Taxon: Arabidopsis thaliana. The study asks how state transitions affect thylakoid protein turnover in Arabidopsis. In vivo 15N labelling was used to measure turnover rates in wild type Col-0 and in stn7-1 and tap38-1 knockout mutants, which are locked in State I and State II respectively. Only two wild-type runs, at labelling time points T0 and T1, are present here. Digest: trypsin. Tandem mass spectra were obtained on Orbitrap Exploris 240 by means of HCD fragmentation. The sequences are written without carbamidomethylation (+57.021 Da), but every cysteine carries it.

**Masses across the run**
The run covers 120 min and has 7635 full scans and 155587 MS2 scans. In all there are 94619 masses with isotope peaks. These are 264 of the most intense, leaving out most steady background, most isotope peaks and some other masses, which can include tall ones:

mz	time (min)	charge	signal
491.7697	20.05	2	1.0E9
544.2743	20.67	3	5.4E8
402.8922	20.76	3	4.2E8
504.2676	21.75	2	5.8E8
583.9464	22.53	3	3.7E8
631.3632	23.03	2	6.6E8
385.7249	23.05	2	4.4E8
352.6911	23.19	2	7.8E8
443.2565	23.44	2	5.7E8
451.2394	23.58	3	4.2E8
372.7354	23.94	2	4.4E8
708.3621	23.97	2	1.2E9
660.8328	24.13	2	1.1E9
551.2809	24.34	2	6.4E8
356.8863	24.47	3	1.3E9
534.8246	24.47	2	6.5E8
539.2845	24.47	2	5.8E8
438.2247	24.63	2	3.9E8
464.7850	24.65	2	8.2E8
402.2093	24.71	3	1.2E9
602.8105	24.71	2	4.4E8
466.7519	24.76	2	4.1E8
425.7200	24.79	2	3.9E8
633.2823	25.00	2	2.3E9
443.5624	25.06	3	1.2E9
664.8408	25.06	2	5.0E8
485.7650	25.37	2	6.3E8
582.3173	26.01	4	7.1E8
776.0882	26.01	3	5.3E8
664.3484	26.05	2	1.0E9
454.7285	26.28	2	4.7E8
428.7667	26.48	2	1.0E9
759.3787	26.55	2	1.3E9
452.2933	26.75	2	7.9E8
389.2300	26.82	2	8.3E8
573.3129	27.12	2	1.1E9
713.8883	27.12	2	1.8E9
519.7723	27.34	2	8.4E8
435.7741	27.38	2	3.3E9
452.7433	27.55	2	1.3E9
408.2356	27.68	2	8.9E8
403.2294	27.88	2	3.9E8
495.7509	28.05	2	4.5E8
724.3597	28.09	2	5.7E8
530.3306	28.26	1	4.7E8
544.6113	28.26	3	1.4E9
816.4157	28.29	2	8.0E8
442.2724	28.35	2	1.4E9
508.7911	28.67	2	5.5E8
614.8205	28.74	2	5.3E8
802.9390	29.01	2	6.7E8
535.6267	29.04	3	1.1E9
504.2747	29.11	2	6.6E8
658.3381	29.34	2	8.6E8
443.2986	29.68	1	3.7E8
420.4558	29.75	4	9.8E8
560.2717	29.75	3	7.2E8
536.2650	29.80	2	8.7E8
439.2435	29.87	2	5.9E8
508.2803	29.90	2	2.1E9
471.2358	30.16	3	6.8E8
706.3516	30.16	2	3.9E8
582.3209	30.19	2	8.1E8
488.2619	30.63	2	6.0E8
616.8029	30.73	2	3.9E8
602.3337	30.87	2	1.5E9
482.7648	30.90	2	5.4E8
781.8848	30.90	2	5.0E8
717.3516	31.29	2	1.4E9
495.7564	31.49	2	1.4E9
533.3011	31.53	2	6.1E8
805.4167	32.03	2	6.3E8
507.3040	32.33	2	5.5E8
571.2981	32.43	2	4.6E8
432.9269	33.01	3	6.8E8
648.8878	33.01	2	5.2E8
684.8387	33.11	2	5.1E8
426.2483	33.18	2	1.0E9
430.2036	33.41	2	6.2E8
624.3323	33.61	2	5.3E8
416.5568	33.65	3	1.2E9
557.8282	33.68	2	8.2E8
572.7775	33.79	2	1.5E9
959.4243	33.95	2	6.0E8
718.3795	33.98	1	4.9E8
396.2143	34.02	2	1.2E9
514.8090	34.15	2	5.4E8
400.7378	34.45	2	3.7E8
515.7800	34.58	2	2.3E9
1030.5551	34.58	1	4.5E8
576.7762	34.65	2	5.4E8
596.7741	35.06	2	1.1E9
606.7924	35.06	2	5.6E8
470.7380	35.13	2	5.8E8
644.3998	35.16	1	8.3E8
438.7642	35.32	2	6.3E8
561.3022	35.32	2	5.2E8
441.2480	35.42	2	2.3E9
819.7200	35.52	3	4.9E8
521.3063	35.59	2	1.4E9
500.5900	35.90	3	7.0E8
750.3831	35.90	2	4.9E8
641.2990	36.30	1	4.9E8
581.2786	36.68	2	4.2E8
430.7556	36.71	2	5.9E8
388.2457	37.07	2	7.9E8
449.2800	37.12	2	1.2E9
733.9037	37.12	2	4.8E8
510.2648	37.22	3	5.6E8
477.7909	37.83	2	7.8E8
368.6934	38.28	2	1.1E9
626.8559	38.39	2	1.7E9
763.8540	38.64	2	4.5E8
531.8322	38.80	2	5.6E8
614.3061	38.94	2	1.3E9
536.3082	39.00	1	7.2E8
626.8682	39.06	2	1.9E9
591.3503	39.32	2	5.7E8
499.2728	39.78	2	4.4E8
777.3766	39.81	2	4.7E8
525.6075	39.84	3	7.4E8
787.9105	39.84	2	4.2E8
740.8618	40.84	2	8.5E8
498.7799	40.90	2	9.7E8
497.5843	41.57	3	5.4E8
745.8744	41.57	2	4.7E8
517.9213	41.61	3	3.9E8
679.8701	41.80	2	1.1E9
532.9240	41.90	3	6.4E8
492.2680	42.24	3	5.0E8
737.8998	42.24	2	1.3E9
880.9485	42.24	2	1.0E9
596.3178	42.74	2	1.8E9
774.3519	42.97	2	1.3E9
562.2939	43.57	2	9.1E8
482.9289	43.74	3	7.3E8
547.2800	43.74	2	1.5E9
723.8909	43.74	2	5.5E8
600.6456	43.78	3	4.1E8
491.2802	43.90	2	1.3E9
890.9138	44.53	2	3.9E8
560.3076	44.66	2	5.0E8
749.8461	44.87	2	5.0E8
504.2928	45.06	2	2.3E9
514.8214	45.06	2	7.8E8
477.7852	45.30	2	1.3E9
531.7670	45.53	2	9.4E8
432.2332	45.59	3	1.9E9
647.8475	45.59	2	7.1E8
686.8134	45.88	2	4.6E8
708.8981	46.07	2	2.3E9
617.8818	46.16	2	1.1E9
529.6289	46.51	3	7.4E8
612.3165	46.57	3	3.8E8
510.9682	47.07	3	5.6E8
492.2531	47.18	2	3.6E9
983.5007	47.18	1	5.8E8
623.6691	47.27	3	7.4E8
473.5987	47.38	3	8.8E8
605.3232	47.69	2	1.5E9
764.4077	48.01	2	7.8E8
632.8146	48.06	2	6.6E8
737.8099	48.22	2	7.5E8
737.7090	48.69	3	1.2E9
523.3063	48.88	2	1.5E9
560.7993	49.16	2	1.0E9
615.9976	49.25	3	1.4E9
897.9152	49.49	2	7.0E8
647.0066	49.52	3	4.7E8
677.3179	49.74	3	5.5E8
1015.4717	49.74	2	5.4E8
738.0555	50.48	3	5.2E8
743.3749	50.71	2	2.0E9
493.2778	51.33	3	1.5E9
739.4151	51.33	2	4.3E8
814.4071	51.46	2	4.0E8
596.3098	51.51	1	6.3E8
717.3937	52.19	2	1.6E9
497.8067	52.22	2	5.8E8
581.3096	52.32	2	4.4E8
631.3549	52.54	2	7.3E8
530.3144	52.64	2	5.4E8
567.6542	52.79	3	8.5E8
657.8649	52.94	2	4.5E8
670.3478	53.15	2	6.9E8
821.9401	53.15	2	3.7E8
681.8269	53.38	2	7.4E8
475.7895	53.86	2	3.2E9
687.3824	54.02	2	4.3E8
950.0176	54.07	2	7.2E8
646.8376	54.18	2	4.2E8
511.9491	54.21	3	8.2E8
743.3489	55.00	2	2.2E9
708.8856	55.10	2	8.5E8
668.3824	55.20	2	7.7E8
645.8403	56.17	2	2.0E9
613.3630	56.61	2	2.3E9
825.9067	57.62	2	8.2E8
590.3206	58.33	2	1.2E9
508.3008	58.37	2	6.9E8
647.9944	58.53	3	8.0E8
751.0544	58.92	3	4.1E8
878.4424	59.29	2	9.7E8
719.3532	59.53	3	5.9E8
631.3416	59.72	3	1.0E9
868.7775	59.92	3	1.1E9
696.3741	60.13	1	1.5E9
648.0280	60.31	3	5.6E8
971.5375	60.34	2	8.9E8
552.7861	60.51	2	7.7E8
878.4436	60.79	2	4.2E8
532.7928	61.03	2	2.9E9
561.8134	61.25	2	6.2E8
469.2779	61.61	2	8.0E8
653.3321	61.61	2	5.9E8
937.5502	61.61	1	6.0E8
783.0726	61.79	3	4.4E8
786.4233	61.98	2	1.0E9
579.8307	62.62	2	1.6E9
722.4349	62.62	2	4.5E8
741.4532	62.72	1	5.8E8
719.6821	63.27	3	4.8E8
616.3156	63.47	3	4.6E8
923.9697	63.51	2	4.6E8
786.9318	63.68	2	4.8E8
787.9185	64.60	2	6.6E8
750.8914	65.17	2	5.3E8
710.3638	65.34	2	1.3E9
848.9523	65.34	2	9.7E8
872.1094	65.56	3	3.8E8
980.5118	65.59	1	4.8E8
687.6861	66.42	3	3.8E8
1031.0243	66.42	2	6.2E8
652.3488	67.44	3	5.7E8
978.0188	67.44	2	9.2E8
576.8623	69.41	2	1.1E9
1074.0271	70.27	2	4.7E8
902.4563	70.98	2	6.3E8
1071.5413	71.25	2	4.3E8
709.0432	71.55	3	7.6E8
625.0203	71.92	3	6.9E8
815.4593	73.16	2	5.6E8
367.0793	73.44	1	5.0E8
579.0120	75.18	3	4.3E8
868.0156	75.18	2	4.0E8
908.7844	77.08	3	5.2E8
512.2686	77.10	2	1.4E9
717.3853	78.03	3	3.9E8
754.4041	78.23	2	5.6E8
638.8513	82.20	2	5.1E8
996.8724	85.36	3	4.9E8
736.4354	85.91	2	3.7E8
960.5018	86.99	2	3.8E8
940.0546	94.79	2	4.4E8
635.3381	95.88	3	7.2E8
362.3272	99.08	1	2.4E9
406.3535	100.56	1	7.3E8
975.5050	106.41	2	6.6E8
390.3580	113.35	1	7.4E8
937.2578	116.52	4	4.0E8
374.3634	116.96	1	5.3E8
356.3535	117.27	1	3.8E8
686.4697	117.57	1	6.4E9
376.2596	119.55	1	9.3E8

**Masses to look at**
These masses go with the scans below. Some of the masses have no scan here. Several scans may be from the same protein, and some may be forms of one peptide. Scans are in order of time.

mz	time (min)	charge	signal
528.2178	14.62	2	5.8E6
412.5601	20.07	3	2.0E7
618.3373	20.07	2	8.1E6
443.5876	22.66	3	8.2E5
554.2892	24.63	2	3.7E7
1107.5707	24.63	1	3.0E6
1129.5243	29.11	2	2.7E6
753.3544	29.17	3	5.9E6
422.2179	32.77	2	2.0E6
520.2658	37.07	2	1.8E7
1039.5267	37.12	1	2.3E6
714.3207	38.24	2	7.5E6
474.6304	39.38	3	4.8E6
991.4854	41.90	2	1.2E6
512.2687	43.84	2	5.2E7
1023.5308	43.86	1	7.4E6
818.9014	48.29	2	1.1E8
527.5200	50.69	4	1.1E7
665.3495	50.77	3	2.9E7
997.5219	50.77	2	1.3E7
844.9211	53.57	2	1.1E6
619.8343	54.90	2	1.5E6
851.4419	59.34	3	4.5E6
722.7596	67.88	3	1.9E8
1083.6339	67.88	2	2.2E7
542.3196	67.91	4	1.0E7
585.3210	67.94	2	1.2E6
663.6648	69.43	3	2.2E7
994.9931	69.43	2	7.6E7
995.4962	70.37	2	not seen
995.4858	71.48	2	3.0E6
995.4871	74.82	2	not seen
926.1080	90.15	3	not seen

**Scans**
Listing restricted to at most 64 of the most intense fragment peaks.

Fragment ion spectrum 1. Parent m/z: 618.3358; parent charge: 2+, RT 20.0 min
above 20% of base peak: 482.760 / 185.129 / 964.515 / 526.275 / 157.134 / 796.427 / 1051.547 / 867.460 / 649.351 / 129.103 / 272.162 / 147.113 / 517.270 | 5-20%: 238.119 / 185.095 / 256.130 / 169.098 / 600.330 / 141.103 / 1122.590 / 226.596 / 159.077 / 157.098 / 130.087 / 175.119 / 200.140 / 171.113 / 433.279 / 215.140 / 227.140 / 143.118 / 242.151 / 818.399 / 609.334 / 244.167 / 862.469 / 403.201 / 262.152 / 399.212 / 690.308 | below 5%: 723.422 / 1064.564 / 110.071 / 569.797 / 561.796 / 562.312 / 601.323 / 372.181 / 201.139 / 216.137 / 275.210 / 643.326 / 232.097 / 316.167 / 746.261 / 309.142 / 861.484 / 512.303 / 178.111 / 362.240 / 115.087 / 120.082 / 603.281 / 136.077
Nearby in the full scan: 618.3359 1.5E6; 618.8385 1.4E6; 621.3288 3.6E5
Fragment ions: 147.113 (y1 +K), 275.210 (y2 +K), 362.240 (y3 +S), 433.279 (y4 +A), 649.351 (y6 +SE), 796.427 (y7 +F), 867.460 (y8 +A), 964.515 (y9 +P), 482.760 (y9^2), 1051.547 (y10 +S), 526.275 (y10^2), 1122.590 (y11 +A), 561.796 (y11^2), 185.129 (b2 +LA), 272.162 (b3 +S), 129.103 (y1-18), 130.087 (y1-17), 517.270 (y10-18^2), 157.134 (a2), 244.167 (a3), 609.334 (precursor-18^2), 141.103 (int(PA-28)), 157.098 (int(SP-28)), 159.077 (int(AS)), 169.098 (int(PA)), 185.095 (int(SP)), 216.137 (int(SK)), 238.119 (int(ASP-18)), 256.130 (int(ASP)), 316.167 (int(PAF)), 403.201 (int(SPAF)), 603.281 (int(PAFSEA)), 120.082 (Imm-F)
What it could be:
1. LASPAFSEASKK, firm, 99%

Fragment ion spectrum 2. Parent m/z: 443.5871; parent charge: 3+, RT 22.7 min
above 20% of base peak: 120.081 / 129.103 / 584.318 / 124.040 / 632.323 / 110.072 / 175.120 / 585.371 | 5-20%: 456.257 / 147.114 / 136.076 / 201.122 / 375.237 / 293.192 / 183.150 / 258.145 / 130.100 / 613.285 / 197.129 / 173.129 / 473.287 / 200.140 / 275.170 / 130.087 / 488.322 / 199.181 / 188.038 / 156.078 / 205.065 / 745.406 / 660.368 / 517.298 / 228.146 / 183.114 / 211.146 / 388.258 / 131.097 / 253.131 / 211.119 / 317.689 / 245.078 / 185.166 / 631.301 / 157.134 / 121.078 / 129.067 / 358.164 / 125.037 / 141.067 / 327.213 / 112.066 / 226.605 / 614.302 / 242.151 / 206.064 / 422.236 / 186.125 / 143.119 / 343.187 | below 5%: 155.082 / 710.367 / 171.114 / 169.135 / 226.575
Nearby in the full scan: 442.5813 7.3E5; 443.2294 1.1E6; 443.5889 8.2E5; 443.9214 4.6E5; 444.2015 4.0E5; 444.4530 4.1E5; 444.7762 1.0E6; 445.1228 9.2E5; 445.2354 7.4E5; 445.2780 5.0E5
Fragment ions: 175.120 (y1 +R), 375.237 (y3 +IS), 488.322 (y4 +I), 585.371 (y5 +P), 293.192 (y5^2), 631.301 (b5), 613.285 (b5-18), 201.122 (a2), 110.072 (Imm-H)
What it could be:
1. EVQHHLPIISR, firm, 99%

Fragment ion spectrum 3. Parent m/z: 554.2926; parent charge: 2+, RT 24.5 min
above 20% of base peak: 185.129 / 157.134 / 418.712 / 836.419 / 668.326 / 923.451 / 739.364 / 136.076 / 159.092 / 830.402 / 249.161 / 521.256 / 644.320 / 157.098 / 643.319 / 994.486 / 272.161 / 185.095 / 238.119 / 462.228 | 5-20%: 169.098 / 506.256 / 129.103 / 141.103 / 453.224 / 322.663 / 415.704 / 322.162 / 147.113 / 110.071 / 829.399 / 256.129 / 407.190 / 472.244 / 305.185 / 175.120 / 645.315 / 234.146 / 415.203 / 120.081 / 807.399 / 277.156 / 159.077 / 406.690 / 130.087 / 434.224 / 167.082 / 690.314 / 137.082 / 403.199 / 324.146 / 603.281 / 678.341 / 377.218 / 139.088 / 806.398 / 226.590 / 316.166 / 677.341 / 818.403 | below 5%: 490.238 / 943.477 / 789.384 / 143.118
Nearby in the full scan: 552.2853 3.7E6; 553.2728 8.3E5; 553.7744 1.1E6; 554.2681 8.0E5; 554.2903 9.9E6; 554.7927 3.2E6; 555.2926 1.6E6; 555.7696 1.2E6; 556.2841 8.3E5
Relative to scan 1, this peptide measures about 128.09 Da lighter. Recurring here: scan 1's b2, b3 and y1. Shifted by that mass: that scan's y4 to 305.185 (y3 here), y6 to 521.256 (y5 here), y7 to 668.326 (y6 here), y8 to 739.364 (y7 here), y9 to 836.419 (y8 here).
Fragment ions: 147.113 (y1 +K), 234.146 (y2 +S), 305.185 (y3 +A), 434.224 (y4 +E), 521.256 (y5 +S), 668.326 (y6 +F), 739.364 (y7 +A), 836.419 (y8 +P), 418.712 (y8^2), 923.451 (y9 +S), 462.228 (y9^2), 994.486 (y10 +A), 185.129 (b2 +LA), 272.161 (b3 +S), 129.103 (y1-18), 130.087 (y1-17), 818.403 (y8-18), 453.224 (y9-18^2), 157.134 (a2), 141.103 (int(PA-28)), 159.077 (int(AS)), 169.098 (int(PA)), 238.119 (int(ASP-18)), 256.129 (int(ASP)), 316.166 (int(PAF)), 403.199 (int(SPAF)), 603.281 (int(PAFSEA)), 120.081 (Imm-F)
What it could be:
1. LASPAFSEASK, firm, 99%

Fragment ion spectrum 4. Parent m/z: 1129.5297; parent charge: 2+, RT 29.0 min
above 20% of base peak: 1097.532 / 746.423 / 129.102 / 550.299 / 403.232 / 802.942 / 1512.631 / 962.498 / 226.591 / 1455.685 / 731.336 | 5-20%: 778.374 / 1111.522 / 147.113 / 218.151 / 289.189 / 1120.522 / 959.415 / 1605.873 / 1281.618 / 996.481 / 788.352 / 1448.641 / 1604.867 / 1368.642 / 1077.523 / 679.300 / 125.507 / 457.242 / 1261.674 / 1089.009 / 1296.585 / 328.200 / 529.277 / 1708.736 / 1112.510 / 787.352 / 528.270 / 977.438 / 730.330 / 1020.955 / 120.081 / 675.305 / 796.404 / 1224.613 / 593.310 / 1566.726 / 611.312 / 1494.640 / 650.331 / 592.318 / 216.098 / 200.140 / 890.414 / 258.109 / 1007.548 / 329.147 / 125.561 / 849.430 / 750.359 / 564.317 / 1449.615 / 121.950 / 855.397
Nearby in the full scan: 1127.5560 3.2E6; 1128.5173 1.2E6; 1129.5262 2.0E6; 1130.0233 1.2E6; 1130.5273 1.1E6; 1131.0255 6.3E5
Fragment ions: 147.113 (y1 +K), 218.151 (y2 +A), 289.189 (y3 +A), 403.232 (y4 +N), 550.299 (y5 +F), 746.423 (y7 +PV), 962.498 (y9 +SE), 1077.523 (y10 +D), 1281.618 (y12 +GF), 1368.642 (y13 +S), 1455.685 (y14 +S), 200.140 (b2 +KA), 328.200 (b3 +Q), 457.242 (b4 +E), 890.414 (b8), 977.438 (b9 +S), 1512.631 (b14), 1020.955 (b19^2), 129.102 (y1-18), 1566.726 (y15-17), 1448.641 (b14-64), 1097.532 (precursor-64^2), 1120.522 (precursor-18^2), 216.098 (int(QS)), 258.109 (int(QE)), 329.147 (int(AQE)), 529.277 (int(PVFNA)), 120.081 (Imm-F)
What it could be:
1. KAQEAM[Oxidation]QSSGFDSEPVFNAAK, firm, 99%

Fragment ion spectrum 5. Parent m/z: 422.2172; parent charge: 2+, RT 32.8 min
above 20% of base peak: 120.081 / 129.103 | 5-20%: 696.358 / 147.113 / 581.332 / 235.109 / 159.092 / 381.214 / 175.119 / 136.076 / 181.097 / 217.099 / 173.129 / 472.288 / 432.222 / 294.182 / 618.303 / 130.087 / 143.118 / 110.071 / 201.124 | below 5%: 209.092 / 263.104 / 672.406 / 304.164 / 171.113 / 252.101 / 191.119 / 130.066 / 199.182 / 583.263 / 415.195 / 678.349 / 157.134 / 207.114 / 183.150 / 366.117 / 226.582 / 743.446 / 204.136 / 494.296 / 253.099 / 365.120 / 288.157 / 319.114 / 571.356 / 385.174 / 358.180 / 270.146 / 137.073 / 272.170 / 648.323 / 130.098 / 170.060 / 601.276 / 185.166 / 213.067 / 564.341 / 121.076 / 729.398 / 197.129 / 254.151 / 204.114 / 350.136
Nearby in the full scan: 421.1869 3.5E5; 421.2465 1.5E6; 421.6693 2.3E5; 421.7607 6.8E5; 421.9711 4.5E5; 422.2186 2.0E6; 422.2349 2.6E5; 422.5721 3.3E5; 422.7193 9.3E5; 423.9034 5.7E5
Fragment ions: 147.113 (y1 +K), 294.182 (y2 +F), 381.214 (y3 +S), 494.296 (y4 +L), 581.332 (y5 +S), 696.358 (y6 +D), 263.104 (b2 +FD), 350.136 (b3 +S), 129.103 (y1-18), 130.087 (y1-17), 678.349 (y6-18), 235.109 (a2), 173.129 (int(SL-28)), 201.124 (int(SL)), 270.146 (int(SLS-18)), 288.157 (int(SLS)), 120.081 (Imm-F)
What it could be:
1. FDSLSFK, firm, 99%
Probable co-eluting peptide: VATVSLPR, charge 2, m/z 421.76; its peaks: 171.113 (b2), 175.119 (y1), 472.288 (y4), 571.356 (y5), 672.406 (y6), 743.446 (y7)

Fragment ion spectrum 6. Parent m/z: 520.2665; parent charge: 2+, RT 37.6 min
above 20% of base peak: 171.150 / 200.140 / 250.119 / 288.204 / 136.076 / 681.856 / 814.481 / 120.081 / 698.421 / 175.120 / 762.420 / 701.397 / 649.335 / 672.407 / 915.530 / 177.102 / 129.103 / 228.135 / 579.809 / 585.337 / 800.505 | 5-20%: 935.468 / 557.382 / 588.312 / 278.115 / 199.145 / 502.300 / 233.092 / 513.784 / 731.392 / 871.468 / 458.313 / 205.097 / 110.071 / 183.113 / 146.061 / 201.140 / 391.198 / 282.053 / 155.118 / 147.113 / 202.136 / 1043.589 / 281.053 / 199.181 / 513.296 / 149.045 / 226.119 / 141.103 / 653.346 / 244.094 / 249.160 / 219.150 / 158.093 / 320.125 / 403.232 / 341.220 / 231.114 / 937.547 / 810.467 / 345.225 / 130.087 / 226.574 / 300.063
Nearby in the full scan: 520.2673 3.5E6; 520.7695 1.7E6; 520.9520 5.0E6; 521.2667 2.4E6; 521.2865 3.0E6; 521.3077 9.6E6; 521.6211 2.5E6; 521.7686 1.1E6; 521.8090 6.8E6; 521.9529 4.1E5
Fragment ions: 175.120 (y1 +R), 288.204 (y2 +I), 403.232 (y3 +D), 502.300 (y4 +V), 649.335 (y5 +M[Oxidation]), 762.420 (y6 +L), 278.115 (b2 +NY), 391.198 (b3 +L), 158.093 (y1-17), 585.337 (y5-64), 698.421 (y6-64), 250.119 (a2), 136.076 (Imm-Y)
What it could be:
1. NYLM[Oxidation]VDIR, firm, 99%
Probable co-eluting peptide: VVGFDQDKDVAVLR, charge 3, m/z 520.95; its peaks: 199.145 (b2), 458.313 (y4), 557.382 (y5), 672.407 (y6), 800.505 (y7), 915.530 (y8), 1043.589 (y9)

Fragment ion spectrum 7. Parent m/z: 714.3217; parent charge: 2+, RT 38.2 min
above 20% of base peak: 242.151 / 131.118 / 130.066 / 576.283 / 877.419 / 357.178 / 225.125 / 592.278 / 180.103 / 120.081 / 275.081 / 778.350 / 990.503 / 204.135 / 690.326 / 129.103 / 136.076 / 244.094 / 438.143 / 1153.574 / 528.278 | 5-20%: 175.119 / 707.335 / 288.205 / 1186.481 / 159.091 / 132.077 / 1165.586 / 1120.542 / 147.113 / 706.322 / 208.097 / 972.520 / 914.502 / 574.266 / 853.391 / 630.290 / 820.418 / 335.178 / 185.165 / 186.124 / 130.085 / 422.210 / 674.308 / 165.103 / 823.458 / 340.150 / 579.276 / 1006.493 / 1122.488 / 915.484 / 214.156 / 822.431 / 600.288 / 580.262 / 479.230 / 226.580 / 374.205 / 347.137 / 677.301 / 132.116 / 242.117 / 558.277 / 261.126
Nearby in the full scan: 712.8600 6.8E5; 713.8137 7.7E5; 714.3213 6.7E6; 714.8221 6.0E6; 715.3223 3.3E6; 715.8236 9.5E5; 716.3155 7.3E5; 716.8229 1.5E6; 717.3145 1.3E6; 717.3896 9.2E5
Fragment ions: 175.119 (y1 +R), 677.301 (y7), 778.350 (y8 +T), 877.419 (y9 +V), 990.503 (y10 +I), 1153.574 (y11 +Y), 275.081 (b2 +NC), 438.143 (b3 +Y), 120.081 (Imm-F), 136.076 (Imm-Y)
What it could be:
1. NCYIVTD[Dehydrated]GFSGGR, fair, 70%
2. NCYIVTDGFS[Dehydrated]GGR, speculative, 15%
3. other, speculative, 15%

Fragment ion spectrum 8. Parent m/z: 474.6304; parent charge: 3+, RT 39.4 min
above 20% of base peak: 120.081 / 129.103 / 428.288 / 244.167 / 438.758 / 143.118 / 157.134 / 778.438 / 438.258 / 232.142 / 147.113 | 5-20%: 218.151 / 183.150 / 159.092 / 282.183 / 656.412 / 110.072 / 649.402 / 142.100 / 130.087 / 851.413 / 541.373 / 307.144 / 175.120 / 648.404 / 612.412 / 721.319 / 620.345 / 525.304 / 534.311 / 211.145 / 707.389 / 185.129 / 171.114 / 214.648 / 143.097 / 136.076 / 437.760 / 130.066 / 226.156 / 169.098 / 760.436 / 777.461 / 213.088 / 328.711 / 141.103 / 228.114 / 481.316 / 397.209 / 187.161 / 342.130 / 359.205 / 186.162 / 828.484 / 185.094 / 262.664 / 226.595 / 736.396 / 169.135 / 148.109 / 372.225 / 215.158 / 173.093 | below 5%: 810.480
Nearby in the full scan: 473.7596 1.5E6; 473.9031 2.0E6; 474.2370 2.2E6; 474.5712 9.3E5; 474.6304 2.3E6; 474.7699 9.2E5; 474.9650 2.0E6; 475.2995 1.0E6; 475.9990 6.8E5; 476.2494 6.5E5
Fragment ions: 147.113 (y1 +K), 218.151 (y2 +A), 428.288 (y4 +PI), 214.648 (y4^2), 541.373 (y5 +L), 612.412 (y6 +A), 828.484 (y8 +DT), 185.129 (b2 +AL), 481.316 (b5 +KPA), 810.480 (b8 +LDT), 129.103 (y1-18), 130.087 (y1-17), 148.109 (b3-18^2), 157.134 (a2), 282.183 (int(PAL)), 397.209 (int(PALD))
What it could be:
1. ALKPALDTALPIAK, firm, 99%

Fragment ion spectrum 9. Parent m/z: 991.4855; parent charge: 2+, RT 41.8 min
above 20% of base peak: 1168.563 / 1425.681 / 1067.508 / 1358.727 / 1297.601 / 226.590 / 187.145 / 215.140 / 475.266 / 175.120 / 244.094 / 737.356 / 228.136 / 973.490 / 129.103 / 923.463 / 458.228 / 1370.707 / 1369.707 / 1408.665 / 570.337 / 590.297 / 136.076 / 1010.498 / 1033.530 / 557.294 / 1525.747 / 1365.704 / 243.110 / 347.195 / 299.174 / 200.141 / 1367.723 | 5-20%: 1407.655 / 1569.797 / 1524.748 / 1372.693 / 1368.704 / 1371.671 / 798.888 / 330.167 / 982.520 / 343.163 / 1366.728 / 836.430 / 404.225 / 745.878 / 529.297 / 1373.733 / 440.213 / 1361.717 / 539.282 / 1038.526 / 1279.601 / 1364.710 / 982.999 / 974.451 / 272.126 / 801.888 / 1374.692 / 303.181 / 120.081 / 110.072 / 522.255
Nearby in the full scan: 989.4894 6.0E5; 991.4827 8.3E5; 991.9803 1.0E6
Fragment ions: 175.120 (y1 +R), 303.181 (y2 +Q), 404.225 (y3 +T), 475.266 (y4 +A), 590.297 (y5 +D), 737.356 (y6 +F), 836.430 (y7 +V), 923.463 (y8 +S), 1010.498 (y9 +S), 1067.508 (y10 +G), 1168.563 (y11 +T), 1297.601 (y12 +E), 1425.681 (y13 +Q), 1524.748 (y14 +V), 215.140 (b2 +TI), 330.167 (b3 +N[Deamidated]), 458.228 (b4 +Q), 557.294 (b5 +V), 1279.601 (y12-18), 1407.655 (y13-18), 440.213 (b4-18), 539.282 (b5-18), 187.145 (a2), 529.297 (a5), 200.141 (int(QV-28)), 228.136 (int(QV)), 244.094 (int(N[Deamidated]Q)), 343.163 (int(N[Deamidated]QV)), 120.081 (Imm-F), 1408.665 (y13-18+i), 1525.747 (y14+i)
What it could be:
1. TIN[Deamidated]QVQETGSSVFDATQR, firm, 98%

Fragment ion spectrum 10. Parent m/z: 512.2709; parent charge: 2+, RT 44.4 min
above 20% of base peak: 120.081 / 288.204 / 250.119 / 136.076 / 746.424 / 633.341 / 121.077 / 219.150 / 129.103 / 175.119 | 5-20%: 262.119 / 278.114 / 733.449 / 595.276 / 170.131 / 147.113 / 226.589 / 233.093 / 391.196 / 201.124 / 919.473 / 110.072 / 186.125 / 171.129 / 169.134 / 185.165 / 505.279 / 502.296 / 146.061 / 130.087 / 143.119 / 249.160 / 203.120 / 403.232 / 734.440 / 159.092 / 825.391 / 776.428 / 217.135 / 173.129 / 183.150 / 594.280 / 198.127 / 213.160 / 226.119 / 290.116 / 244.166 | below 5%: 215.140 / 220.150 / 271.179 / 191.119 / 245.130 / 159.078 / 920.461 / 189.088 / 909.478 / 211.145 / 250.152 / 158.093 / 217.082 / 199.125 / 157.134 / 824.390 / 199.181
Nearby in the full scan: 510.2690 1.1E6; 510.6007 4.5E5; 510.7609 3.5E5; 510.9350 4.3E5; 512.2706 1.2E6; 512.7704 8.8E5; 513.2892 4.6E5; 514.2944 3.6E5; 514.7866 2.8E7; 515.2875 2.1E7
Against scan 6, the neutral mass is about 15.99 Da lighter. The peaks in common include scan 6's b2, b3, y1, y2, y3 and y4. Shifted by that mass: that scan's y5 to 633.341, y6 to 746.424.
Fragment ions: 175.119 (y1 +R), 288.204 (y2 +I), 403.232 (y3 +D), 502.296 (y4 +V), 633.341 (y5 +M), 746.424 (y6 +L), 909.478 (y7 +Y), 278.114 (b2 +NY), 391.196 (b3 +L), 158.093 (y1-17), 271.179 (y2-17), 250.119 (a2), 136.076 (Imm-Y)
What it could be:
1. NYLMVDIR, firm, 99%

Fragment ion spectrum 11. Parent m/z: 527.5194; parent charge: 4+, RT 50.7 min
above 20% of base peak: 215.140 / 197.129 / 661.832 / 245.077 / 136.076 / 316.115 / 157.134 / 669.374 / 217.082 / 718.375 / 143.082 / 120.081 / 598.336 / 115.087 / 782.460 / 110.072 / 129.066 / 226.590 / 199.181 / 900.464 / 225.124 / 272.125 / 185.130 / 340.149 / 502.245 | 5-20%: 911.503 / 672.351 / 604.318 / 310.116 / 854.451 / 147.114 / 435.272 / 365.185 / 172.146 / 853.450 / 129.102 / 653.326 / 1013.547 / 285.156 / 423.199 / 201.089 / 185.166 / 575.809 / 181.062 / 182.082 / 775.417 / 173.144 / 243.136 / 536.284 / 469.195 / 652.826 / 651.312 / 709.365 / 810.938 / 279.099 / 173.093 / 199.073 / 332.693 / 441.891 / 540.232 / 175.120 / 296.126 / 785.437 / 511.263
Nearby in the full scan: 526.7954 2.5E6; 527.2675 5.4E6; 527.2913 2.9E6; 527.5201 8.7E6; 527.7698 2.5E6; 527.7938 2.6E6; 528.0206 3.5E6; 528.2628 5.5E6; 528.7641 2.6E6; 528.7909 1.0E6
Fragment ions: none made
What it could be: unassigned
Seems to contain ions of: AAELAYFLR, charge 2, m/z 527.29; its peaks: 143.082 (b2), 175.120 (y1), 272.125 (b3), 435.272 (y3), 598.336 (y4), 669.374 (y5), 782.460 (y6), 911.503 (y7)

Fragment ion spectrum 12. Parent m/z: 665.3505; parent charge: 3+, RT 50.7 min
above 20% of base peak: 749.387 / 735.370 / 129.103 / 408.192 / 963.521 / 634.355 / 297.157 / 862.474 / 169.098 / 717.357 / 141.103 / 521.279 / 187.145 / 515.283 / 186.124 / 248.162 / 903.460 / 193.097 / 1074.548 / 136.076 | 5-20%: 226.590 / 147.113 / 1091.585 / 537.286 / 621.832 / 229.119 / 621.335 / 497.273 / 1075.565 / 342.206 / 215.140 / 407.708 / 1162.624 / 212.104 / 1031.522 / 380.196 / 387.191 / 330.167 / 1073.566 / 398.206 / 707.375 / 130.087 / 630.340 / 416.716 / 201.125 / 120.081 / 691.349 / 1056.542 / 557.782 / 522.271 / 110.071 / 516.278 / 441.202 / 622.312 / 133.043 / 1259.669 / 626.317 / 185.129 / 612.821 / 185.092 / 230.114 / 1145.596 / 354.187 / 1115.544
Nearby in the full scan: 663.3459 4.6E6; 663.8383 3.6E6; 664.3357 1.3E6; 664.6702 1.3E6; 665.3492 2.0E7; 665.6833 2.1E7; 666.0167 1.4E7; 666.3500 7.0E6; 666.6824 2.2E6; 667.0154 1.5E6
Fragment ions: 147.113 (y1 +K), 248.162 (y2 +T), 408.192 (y3 +C), 521.279 (y4 +L), 634.355 (y5 +L), 749.387 (y6 +D), 862.474 (y7 +L), 963.521 (y8 +T), 1091.585 (y9 +Q), 1162.624 (y10 +A), 1259.669 (y11 +P), 630.340 (y11^2), 735.370 (b7), 416.716 (b8^2 +P), 903.460 (b9 +A), 1031.522 (b10 +Q), 129.103 (y1-18), 130.087 (y1-17), 1073.566 (y9-18), 1074.548 (y9-17), 537.286 (y9-18^2), 1145.596 (y10-17), 621.335 (y11-18^2), 621.832 (y11-17^2), 717.357 (b7-18), 407.708 (b8-18^2), 1115.544 (b11-17), 557.782 (b11-18^2), 193.097 (a2), 707.375 (a7), 141.103 (int(PA-28)), 169.098 (int(PA)), 186.124 (int(KG)), 187.145 (int(LT-28)), 201.125 (int(DL-28)), 212.104 (int(QT-18)), 215.140 (int(LT)), 229.119 (int(DL)), 230.114 (int(QT)), 297.157 (int(PAQ)), 330.167 (int(DLT)), 342.206 (int(LDL)), 387.191 (int(GDLT)), 398.206 (int(TPAQ)), 626.317 (int(PAQTLD)), 133.043 (Imm-C(cam)), 136.076 (Imm-Y)
What it could be:
1. GYKGDLTPAQTLDLLCTK, firm, 98%

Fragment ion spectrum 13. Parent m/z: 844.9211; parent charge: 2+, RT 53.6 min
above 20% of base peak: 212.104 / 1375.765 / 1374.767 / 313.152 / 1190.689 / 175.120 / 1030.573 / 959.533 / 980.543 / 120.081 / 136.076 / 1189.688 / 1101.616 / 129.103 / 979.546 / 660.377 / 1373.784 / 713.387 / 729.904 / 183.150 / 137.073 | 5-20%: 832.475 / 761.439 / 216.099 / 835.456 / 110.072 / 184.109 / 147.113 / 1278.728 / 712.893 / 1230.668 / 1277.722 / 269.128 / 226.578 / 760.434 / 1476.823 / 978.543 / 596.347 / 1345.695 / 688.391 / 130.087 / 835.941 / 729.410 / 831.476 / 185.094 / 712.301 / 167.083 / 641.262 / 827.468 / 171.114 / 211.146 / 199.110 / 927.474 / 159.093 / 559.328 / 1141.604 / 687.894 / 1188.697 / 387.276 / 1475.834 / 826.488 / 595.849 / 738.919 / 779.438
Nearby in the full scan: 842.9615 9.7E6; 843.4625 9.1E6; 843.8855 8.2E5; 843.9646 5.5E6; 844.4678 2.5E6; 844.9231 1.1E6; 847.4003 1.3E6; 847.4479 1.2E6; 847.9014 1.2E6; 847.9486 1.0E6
Fragment ions: 175.120 (y1 +R), 387.276 (y3 +LV), 559.328 (y5 +GD), 660.377 (y6 +T), 959.533 (y8 +IW), 1030.573 (y9 +A), 1101.616 (y10 +A), 1230.668 (y11 +E), 1345.695 (y12 +D), 212.104 (b3-18), 269.128 (b4-18), 641.262 (b8-18), 712.301 (b9-18), 216.099 (int(GTG)), 159.093 (Imm-W)
What it could be:
1. AGTGGDEAAIWTGDLVR, firm, 99%

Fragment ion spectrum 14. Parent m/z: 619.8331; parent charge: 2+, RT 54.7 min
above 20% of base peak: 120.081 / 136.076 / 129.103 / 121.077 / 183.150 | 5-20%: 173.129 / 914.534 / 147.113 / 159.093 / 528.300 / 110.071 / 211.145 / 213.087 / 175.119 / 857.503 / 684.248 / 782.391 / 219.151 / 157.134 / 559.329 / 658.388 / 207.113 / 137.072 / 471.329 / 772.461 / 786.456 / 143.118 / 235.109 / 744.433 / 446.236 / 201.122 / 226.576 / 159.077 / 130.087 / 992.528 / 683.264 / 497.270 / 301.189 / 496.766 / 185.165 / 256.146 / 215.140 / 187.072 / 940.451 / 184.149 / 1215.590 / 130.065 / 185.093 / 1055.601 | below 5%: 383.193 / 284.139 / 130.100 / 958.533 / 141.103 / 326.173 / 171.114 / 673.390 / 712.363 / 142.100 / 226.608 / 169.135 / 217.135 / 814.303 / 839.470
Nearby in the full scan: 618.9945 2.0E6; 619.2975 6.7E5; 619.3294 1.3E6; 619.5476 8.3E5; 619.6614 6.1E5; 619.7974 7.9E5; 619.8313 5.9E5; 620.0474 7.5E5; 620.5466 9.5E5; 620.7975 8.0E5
Fragment ions: 175.119 (y1 +R), 446.236 (y4 +SPS), 559.329 (y5 +L), 658.388 (y6 +V), 786.456 (y7 +Q), 235.109 (b2 +FS), 839.470 (y8-18), 207.113 (a2), 120.081 (Imm-F)
What it could be:
1. FSFAQVLSPSR, good, 85%
2. other, speculative, 15%

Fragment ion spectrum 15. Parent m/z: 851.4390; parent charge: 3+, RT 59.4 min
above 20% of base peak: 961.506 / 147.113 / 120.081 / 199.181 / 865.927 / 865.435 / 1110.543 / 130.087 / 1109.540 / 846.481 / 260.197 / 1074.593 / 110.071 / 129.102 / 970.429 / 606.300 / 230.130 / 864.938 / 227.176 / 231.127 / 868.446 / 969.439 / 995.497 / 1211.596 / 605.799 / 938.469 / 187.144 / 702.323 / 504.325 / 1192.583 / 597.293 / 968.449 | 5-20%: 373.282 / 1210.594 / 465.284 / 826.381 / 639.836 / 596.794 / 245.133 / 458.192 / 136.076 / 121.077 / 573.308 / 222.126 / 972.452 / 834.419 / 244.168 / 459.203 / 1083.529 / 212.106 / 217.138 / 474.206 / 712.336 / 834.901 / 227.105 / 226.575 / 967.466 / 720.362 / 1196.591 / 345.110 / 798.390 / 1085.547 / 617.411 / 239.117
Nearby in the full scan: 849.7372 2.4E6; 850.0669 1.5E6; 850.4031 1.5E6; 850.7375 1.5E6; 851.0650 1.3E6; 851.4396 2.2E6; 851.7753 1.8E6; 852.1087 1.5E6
Fragment ions: 147.113 (y1 +K), 244.168 (y2 +P), 720.362 (y13^2), 597.293 (b6), 868.446 (b9 +TVA), 129.102 (y1-18), 130.087 (y1-17), 1196.591 (y11-17), 110.071 (Imm-H)
What it could be:
1. VHTSTATVAIMPEADEVEVVIDPK as its M+1 isotope, speculative, 35%
2. other, fair, 65%

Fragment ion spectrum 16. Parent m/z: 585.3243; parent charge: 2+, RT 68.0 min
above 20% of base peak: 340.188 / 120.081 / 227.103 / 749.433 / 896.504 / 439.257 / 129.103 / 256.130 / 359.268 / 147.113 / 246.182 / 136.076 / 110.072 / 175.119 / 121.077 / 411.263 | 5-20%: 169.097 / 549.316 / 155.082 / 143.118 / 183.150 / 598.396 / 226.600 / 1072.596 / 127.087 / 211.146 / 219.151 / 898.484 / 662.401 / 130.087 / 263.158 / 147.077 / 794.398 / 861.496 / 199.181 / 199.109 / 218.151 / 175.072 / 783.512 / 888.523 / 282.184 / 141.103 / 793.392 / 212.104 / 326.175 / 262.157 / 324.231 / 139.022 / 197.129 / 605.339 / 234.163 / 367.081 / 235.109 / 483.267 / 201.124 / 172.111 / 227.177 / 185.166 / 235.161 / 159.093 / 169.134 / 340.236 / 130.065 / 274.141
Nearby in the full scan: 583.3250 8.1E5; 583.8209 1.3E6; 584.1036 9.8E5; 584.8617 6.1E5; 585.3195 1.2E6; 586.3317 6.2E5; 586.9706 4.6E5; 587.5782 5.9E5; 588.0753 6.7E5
Fragment ions: 175.119 (y1 +R), 549.316 (y4 +FNL), 662.401 (y5 +L), 749.433 (y6 +S), 896.504 (y7 +F), 175.072 (b2 +SS), 274.141 (b3 +V), 256.130 (b3-18), 147.077 (a2), 120.081 (Imm-F)
What it could be:
1. SSVFSLFNLR, firm, 99%

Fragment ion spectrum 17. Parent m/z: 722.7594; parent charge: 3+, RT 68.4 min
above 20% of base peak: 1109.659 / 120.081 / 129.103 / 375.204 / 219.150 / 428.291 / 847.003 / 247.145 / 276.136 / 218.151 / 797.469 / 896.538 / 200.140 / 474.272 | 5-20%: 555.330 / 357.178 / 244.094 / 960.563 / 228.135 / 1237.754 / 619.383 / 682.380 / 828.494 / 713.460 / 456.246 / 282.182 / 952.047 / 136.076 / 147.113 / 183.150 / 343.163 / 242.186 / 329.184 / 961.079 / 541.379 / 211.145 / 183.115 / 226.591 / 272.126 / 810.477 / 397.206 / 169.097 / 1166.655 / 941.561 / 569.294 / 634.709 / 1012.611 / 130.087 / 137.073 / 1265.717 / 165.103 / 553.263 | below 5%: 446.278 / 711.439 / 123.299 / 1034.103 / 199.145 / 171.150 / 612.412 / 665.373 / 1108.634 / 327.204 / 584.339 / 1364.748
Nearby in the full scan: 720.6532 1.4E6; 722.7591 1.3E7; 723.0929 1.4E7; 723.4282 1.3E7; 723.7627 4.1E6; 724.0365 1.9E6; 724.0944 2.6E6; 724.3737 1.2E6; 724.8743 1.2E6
Against scan 8, this peptide measures about 744.39 Da heavier. The peaks in common include that scan's y1, y2, y4, y5, y6 and y8.
Fragment ions: 147.113 (y1 +K), 218.151 (y2 +A), 428.291 (y4 +PI), 541.379 (y5 +L), 612.412 (y6 +A), 713.460 (y7 +T), 828.494 (y8 +D), 941.561 (y9 +L), 1012.611 (y10 +A), 1109.659 (y11 +P), 555.330 (y11^2), 1237.754 (y12 +K), 619.383 (y12^2), 711.439 (y14^2 +AL), 797.469 (y16^2 +GD), 847.003 (y17^2 +V), 896.538 (y18^2 +V), 960.563 (y19^2 +Q), 1034.103 (y20^2 +F), 247.145 (b2 +VF), 375.204 (b3 +Q), 474.272 (b4 +V), 129.103 (y1-18), 130.087 (y1-17), 200.140 (y2-18), 810.477 (y8-18), 952.047 (y19-17^2), 219.150 (a2), 446.278 (a4), 169.097 (int(PA)), 171.150 (int(VV-28)), 183.150 (int(LP-28)), 199.145 (int(VV)), 211.145 (int(LP)), 228.135 (int(QV)), 242.186 (int(LK)), 244.094 (int(GDA)), 272.126 (int(VGD)), 276.136 (int(FQ)), 282.182 (int(PAL)), 327.204 (int(QVV)), 343.163 (int(VGDA)), 357.178 (int(GDAL)), 569.294 (int(PALDTA)), 120.081 (Imm-F)
What it could be:
1. VFQVVGDALKPALDTALPIAK, firm, 99%

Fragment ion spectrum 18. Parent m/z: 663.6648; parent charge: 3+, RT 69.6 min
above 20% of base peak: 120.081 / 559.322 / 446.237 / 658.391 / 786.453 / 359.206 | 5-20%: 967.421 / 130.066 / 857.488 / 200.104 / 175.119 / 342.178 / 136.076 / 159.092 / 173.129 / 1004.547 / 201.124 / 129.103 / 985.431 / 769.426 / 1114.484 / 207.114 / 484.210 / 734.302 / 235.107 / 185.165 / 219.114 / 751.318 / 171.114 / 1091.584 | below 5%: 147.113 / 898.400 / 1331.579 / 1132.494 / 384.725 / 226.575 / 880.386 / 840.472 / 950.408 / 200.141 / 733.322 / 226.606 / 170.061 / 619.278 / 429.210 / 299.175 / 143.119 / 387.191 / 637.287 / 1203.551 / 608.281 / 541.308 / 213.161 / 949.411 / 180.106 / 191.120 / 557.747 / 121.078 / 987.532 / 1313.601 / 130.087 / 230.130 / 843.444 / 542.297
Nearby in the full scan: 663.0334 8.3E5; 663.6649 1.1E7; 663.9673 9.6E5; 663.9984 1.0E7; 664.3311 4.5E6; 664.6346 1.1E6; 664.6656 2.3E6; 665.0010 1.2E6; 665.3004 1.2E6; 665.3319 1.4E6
Relative to scan 14, the neutral mass is about 750.32 Da heavier. Recurring here: that scan's y1, y4, y5, y6 and y7. Shifted by that mass: scan 14's b2 to 985.431 (b9 here).
Fragment ions: 175.119 (y1 +R), 359.206 (y3 +PS), 180.106 (y3^2), 446.237 (y4 +S), 559.322 (y5 +L), 658.391 (y6 +V), 786.453 (y7 +Q), 857.488 (y8 +A), 1004.547 (y9 +F), 1091.584 (y10 +S), 171.114 (b2 +LG), 387.191 (b4 +TD), 637.287 (b6 +SY), 898.400 (b8 +NF), 985.431 (b9 +S), 1132.494 (b10 +F), 1203.551 (b11 +A), 342.178 (y3-17), 429.210 (y4-17), 541.308 (y5-18), 542.297 (y5-17), 769.426 (y7-17), 384.725 (y7-18^2), 987.532 (y9-17), 619.278 (b6-18), 733.322 (b7-18), 734.302 (b7-17), 880.386 (b8-18), 967.421 (b9-18), 1114.484 (b10-18), 143.119 (a2), 173.129 (int(LS-28)), 185.165 (int(VL-28)), 191.120 (int(FA-28)), 200.104 (int(AQ)), 201.124 (int(LS)), 207.114 (int(FS-28)), 213.161 (int(VL)), 219.114 (int(FA)), 235.107 (int(FS)), 299.175 (int(AQV)), 120.081 (Imm-F), 136.076 (Imm-Y)
What it could be:
1. LGTDSYNFSFAQVLSPSR, firm, 99%

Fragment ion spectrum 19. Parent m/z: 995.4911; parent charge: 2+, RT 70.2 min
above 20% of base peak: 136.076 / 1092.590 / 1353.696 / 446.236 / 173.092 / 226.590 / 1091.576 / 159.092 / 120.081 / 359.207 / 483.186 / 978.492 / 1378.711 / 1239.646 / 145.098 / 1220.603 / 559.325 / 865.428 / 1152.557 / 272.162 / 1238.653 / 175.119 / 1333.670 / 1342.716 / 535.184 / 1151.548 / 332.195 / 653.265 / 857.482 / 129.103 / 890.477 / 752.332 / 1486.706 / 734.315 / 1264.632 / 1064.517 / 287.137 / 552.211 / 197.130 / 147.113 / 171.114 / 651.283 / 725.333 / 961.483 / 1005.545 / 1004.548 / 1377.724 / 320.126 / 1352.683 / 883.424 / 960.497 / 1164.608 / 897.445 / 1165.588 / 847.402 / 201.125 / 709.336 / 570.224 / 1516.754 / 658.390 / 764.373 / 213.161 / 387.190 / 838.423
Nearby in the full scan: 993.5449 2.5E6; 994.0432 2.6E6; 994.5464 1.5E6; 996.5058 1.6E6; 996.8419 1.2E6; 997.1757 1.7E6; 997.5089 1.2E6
Compared with scan 18, the neutral mass is about 1.00 Da heavier. Recurring here: scan 18's y1, y3, y4, y5, y6, y8, y9 and y10.
Fragment ions: 175.119 (y1 +R), 359.207 (y3 +PS), 446.236 (y4 +S), 559.325 (y5 +L), 658.390 (y6 +V), 857.482 (y8 +AQ), 1004.548 (y9 +F), 1091.576 (y10 +S), 1238.653 (y11 +F), 1353.696 (y12 +N[Deamidated]), 1516.754 (y13 +Y), 171.114 (b2 +LG), 272.162 (b3 +T), 387.190 (b4 +D), 120.081 (Imm-F), 136.076 (Imm-Y), 1005.545 (y9+i), 1239.646 (y11+i)
What it could be:
1. LGTDSYN[Deamidated]FSFAQVLSPSR, good, 90%
2. LGTDSYNFSFAQVLSPSR as its M+1 isotope, speculative, 5%

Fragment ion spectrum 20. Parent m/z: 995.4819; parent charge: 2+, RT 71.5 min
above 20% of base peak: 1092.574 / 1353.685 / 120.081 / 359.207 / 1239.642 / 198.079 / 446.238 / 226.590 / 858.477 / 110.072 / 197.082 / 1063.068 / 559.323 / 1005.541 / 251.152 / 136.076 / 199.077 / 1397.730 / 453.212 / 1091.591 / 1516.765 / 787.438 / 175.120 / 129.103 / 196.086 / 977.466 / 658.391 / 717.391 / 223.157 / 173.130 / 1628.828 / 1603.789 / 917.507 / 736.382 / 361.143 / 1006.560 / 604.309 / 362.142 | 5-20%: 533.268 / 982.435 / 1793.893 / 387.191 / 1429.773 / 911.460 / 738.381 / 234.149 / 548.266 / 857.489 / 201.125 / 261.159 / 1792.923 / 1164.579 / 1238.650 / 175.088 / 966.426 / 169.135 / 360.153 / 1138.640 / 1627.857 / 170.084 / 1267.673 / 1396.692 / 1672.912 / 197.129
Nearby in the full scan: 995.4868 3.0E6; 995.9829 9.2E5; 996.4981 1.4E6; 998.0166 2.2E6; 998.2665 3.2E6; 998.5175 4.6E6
Same precursor as scan 19. A modification may sit on another residue here, which would move the fragments between the two sites. Recurring here: that scan's b4, y1, y3, y4, y5, y6, y12 and y13.
Fragment ions: 175.120 (y1 +R), 359.207 (y3 +PS), 446.238 (y4 +S), 559.323 (y5 +L), 658.391 (y6 +V), 787.438 (y7 +Q[Deamidated]), 858.477 (y8 +A), 1005.541 (y9 +F), 1092.574 (y10 +S), 1239.642 (y11 +F), 1353.685 (y12 +N), 1516.765 (y13 +Y), 1603.789 (y14 +S), 387.191 (b4), 173.130 (int(LS-28)), 201.125 (int(LS)), 453.212 (int(FSFA)), 120.081 (Imm-F), 136.076 (Imm-Y)
What it could be:
1. LGTDSYNFSFAQ[Deamidated]VLSPSR, firm, 99%

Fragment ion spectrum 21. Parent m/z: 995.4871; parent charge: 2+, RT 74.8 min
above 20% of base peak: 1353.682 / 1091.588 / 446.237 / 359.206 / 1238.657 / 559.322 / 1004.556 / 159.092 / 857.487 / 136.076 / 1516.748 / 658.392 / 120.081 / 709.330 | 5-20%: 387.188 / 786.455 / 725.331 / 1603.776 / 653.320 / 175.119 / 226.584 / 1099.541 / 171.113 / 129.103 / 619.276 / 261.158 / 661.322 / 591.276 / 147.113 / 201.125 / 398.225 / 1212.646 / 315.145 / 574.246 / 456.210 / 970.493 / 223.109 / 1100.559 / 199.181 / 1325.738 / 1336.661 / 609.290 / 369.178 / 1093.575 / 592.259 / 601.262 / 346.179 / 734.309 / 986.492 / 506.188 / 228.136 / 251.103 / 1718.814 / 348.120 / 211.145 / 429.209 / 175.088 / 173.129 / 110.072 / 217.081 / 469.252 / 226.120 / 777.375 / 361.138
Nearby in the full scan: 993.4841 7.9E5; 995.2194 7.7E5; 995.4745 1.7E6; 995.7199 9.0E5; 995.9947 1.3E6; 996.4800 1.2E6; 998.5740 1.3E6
Same precursor as scan 19, but 5 min later. The peaks in common include scan 19's y5, y6, y8, y9, y10, y11, y12 and y13.
Fragment ions: 175.119 (y1 +R), 359.206 (y3 +PS), 446.237 (y4 +S), 559.322 (y5 +L), 658.392 (y6 +V), 786.455 (y7 +Q), 857.487 (y8 +A), 1004.556 (y9 +F), 1091.588 (y10 +S), 1238.657 (y11 +F), 1353.682 (y12 +N[Deamidated]), 1516.748 (y13 +Y), 1603.776 (y14 +S), 1718.814 (y15 +D), 171.113 (b2 +LG), 387.188 (b4 +TD), 429.209 (y4-17), 1336.661 (y12-17), 369.178 (b4-18), 456.210 (b5-18), 619.276 (b6-18), 734.309 (b7-18), 173.129 (int(LS-28)), 201.125 (int(LS)), 217.081 (int(TD)), 223.109 (int(SY-28)), 228.136 (int(QV)), 251.103 (int(SY)), 361.138 (int(GTDS)), 120.081 (Imm-F), 136.076 (Imm-Y)
What it could be:
1. LGTDSYN[Deamidated]FSFAQVLSPSR, firm, 99%

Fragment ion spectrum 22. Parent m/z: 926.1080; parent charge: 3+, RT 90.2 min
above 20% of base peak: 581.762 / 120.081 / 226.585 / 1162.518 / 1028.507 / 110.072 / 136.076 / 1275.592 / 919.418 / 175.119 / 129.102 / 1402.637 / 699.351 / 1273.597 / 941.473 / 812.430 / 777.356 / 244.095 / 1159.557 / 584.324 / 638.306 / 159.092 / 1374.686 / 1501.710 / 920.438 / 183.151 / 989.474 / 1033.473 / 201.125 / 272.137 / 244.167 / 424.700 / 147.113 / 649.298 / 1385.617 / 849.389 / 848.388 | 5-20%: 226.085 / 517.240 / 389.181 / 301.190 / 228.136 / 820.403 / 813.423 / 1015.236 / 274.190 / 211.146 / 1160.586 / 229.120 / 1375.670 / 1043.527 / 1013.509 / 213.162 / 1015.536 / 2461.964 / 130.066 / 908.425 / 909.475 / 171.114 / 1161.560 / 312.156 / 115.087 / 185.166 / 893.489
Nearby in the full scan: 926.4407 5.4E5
Fragment ions: none made
What it could be: no reliable match

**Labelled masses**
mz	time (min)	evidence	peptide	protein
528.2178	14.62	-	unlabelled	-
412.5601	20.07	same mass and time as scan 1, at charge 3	LASPAFSEASKK	CAS
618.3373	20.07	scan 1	LASPAFSEASKK	CAS
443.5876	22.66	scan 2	EVQHHLPIISR	DUF7906 domain-containing protein (A0A178UTU7)
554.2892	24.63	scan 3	LASPAFSEASK	CAS
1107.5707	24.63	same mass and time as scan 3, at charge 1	LASPAFSEASK	CAS
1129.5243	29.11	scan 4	KAQEAM[Oxidation]QSSGFDSEPVFNAAK	CAS
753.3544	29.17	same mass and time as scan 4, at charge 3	KAQEAM[Oxidation]QSSGFDSEPVFNAAK	CAS
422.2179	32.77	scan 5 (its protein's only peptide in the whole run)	FDSLSFK	Rab-GAP TBC domain-containing protein (A0A5S9WZD1) (rests on one peptide)
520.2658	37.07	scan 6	NYLM[Oxidation]VDIR	CAS
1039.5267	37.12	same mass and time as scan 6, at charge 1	NYLM[Oxidation]VDIR	CAS
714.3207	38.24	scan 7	NCYIVTD[Dehydrated]GFSGGR (uncertain)	CAS, if the peptide is right
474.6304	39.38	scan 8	ALKPALDTALPIAK	CAS
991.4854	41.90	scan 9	TIN[Deamidated]QVQETGSSVFDATQR	CAS
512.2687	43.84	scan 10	NYLMVDIR	CAS
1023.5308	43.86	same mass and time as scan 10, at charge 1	NYLMVDIR	CAS
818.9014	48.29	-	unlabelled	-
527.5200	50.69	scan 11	unlabelled	-
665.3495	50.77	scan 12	GYKGDLTPAQTLDLLCTK	CAS
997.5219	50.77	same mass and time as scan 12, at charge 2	GYKGDLTPAQTLDLLCTK	CAS
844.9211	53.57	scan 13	AGTGGDEAAIWTGDLVR	APG3
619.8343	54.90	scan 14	FSFAQVLSPSR	CAS
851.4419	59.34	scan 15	VHTSTATVAIMPEADEVEVVIDPK as its M+1 isotope (only a guess)	APG3, if the peptide is right
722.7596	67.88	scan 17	VFQVVGDALKPALDTALPIAK	CAS
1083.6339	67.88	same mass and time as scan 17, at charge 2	VFQVVGDALKPALDTALPIAK	CAS
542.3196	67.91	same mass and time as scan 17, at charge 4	VFQVVGDALKPALDTALPIAK	CAS
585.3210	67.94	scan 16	SSVFSLFNLR	DUF7906 domain-containing protein (A0A178UTU7)
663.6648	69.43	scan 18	LGTDSYNFSFAQVLSPSR	CAS
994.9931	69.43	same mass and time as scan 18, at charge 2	LGTDSYNFSFAQVLSPSR	CAS
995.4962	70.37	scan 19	LGTDSYN[Deamidated]FSFAQVLSPSR	CAS
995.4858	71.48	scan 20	LGTDSYNFSFAQ[Deamidated]VLSPSR	CAS
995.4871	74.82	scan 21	LGTDSYN[Deamidated]FSFAQVLSPSR	CAS
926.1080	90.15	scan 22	unlabelled	-

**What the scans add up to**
- Scans 1, 3, 4, 6, 8, 9, 10, 12, 14, 17, 18, 19, 20 and 21: 10 peptides of Calcium sensing receptor, chloroplastic (CAS, Q9FN48). These scans cover residues 76-114, 123-154, 216-241 and 348-365 of its 387 residues. Scan 7 may belong here too.
- Scans 2 and 16: 2 peptides of DUF7906 domain-containing protein (AXX17_At5g57430, A0A178UTU7). These scans cover residues 42-51 and 162-172 of its 945 residues.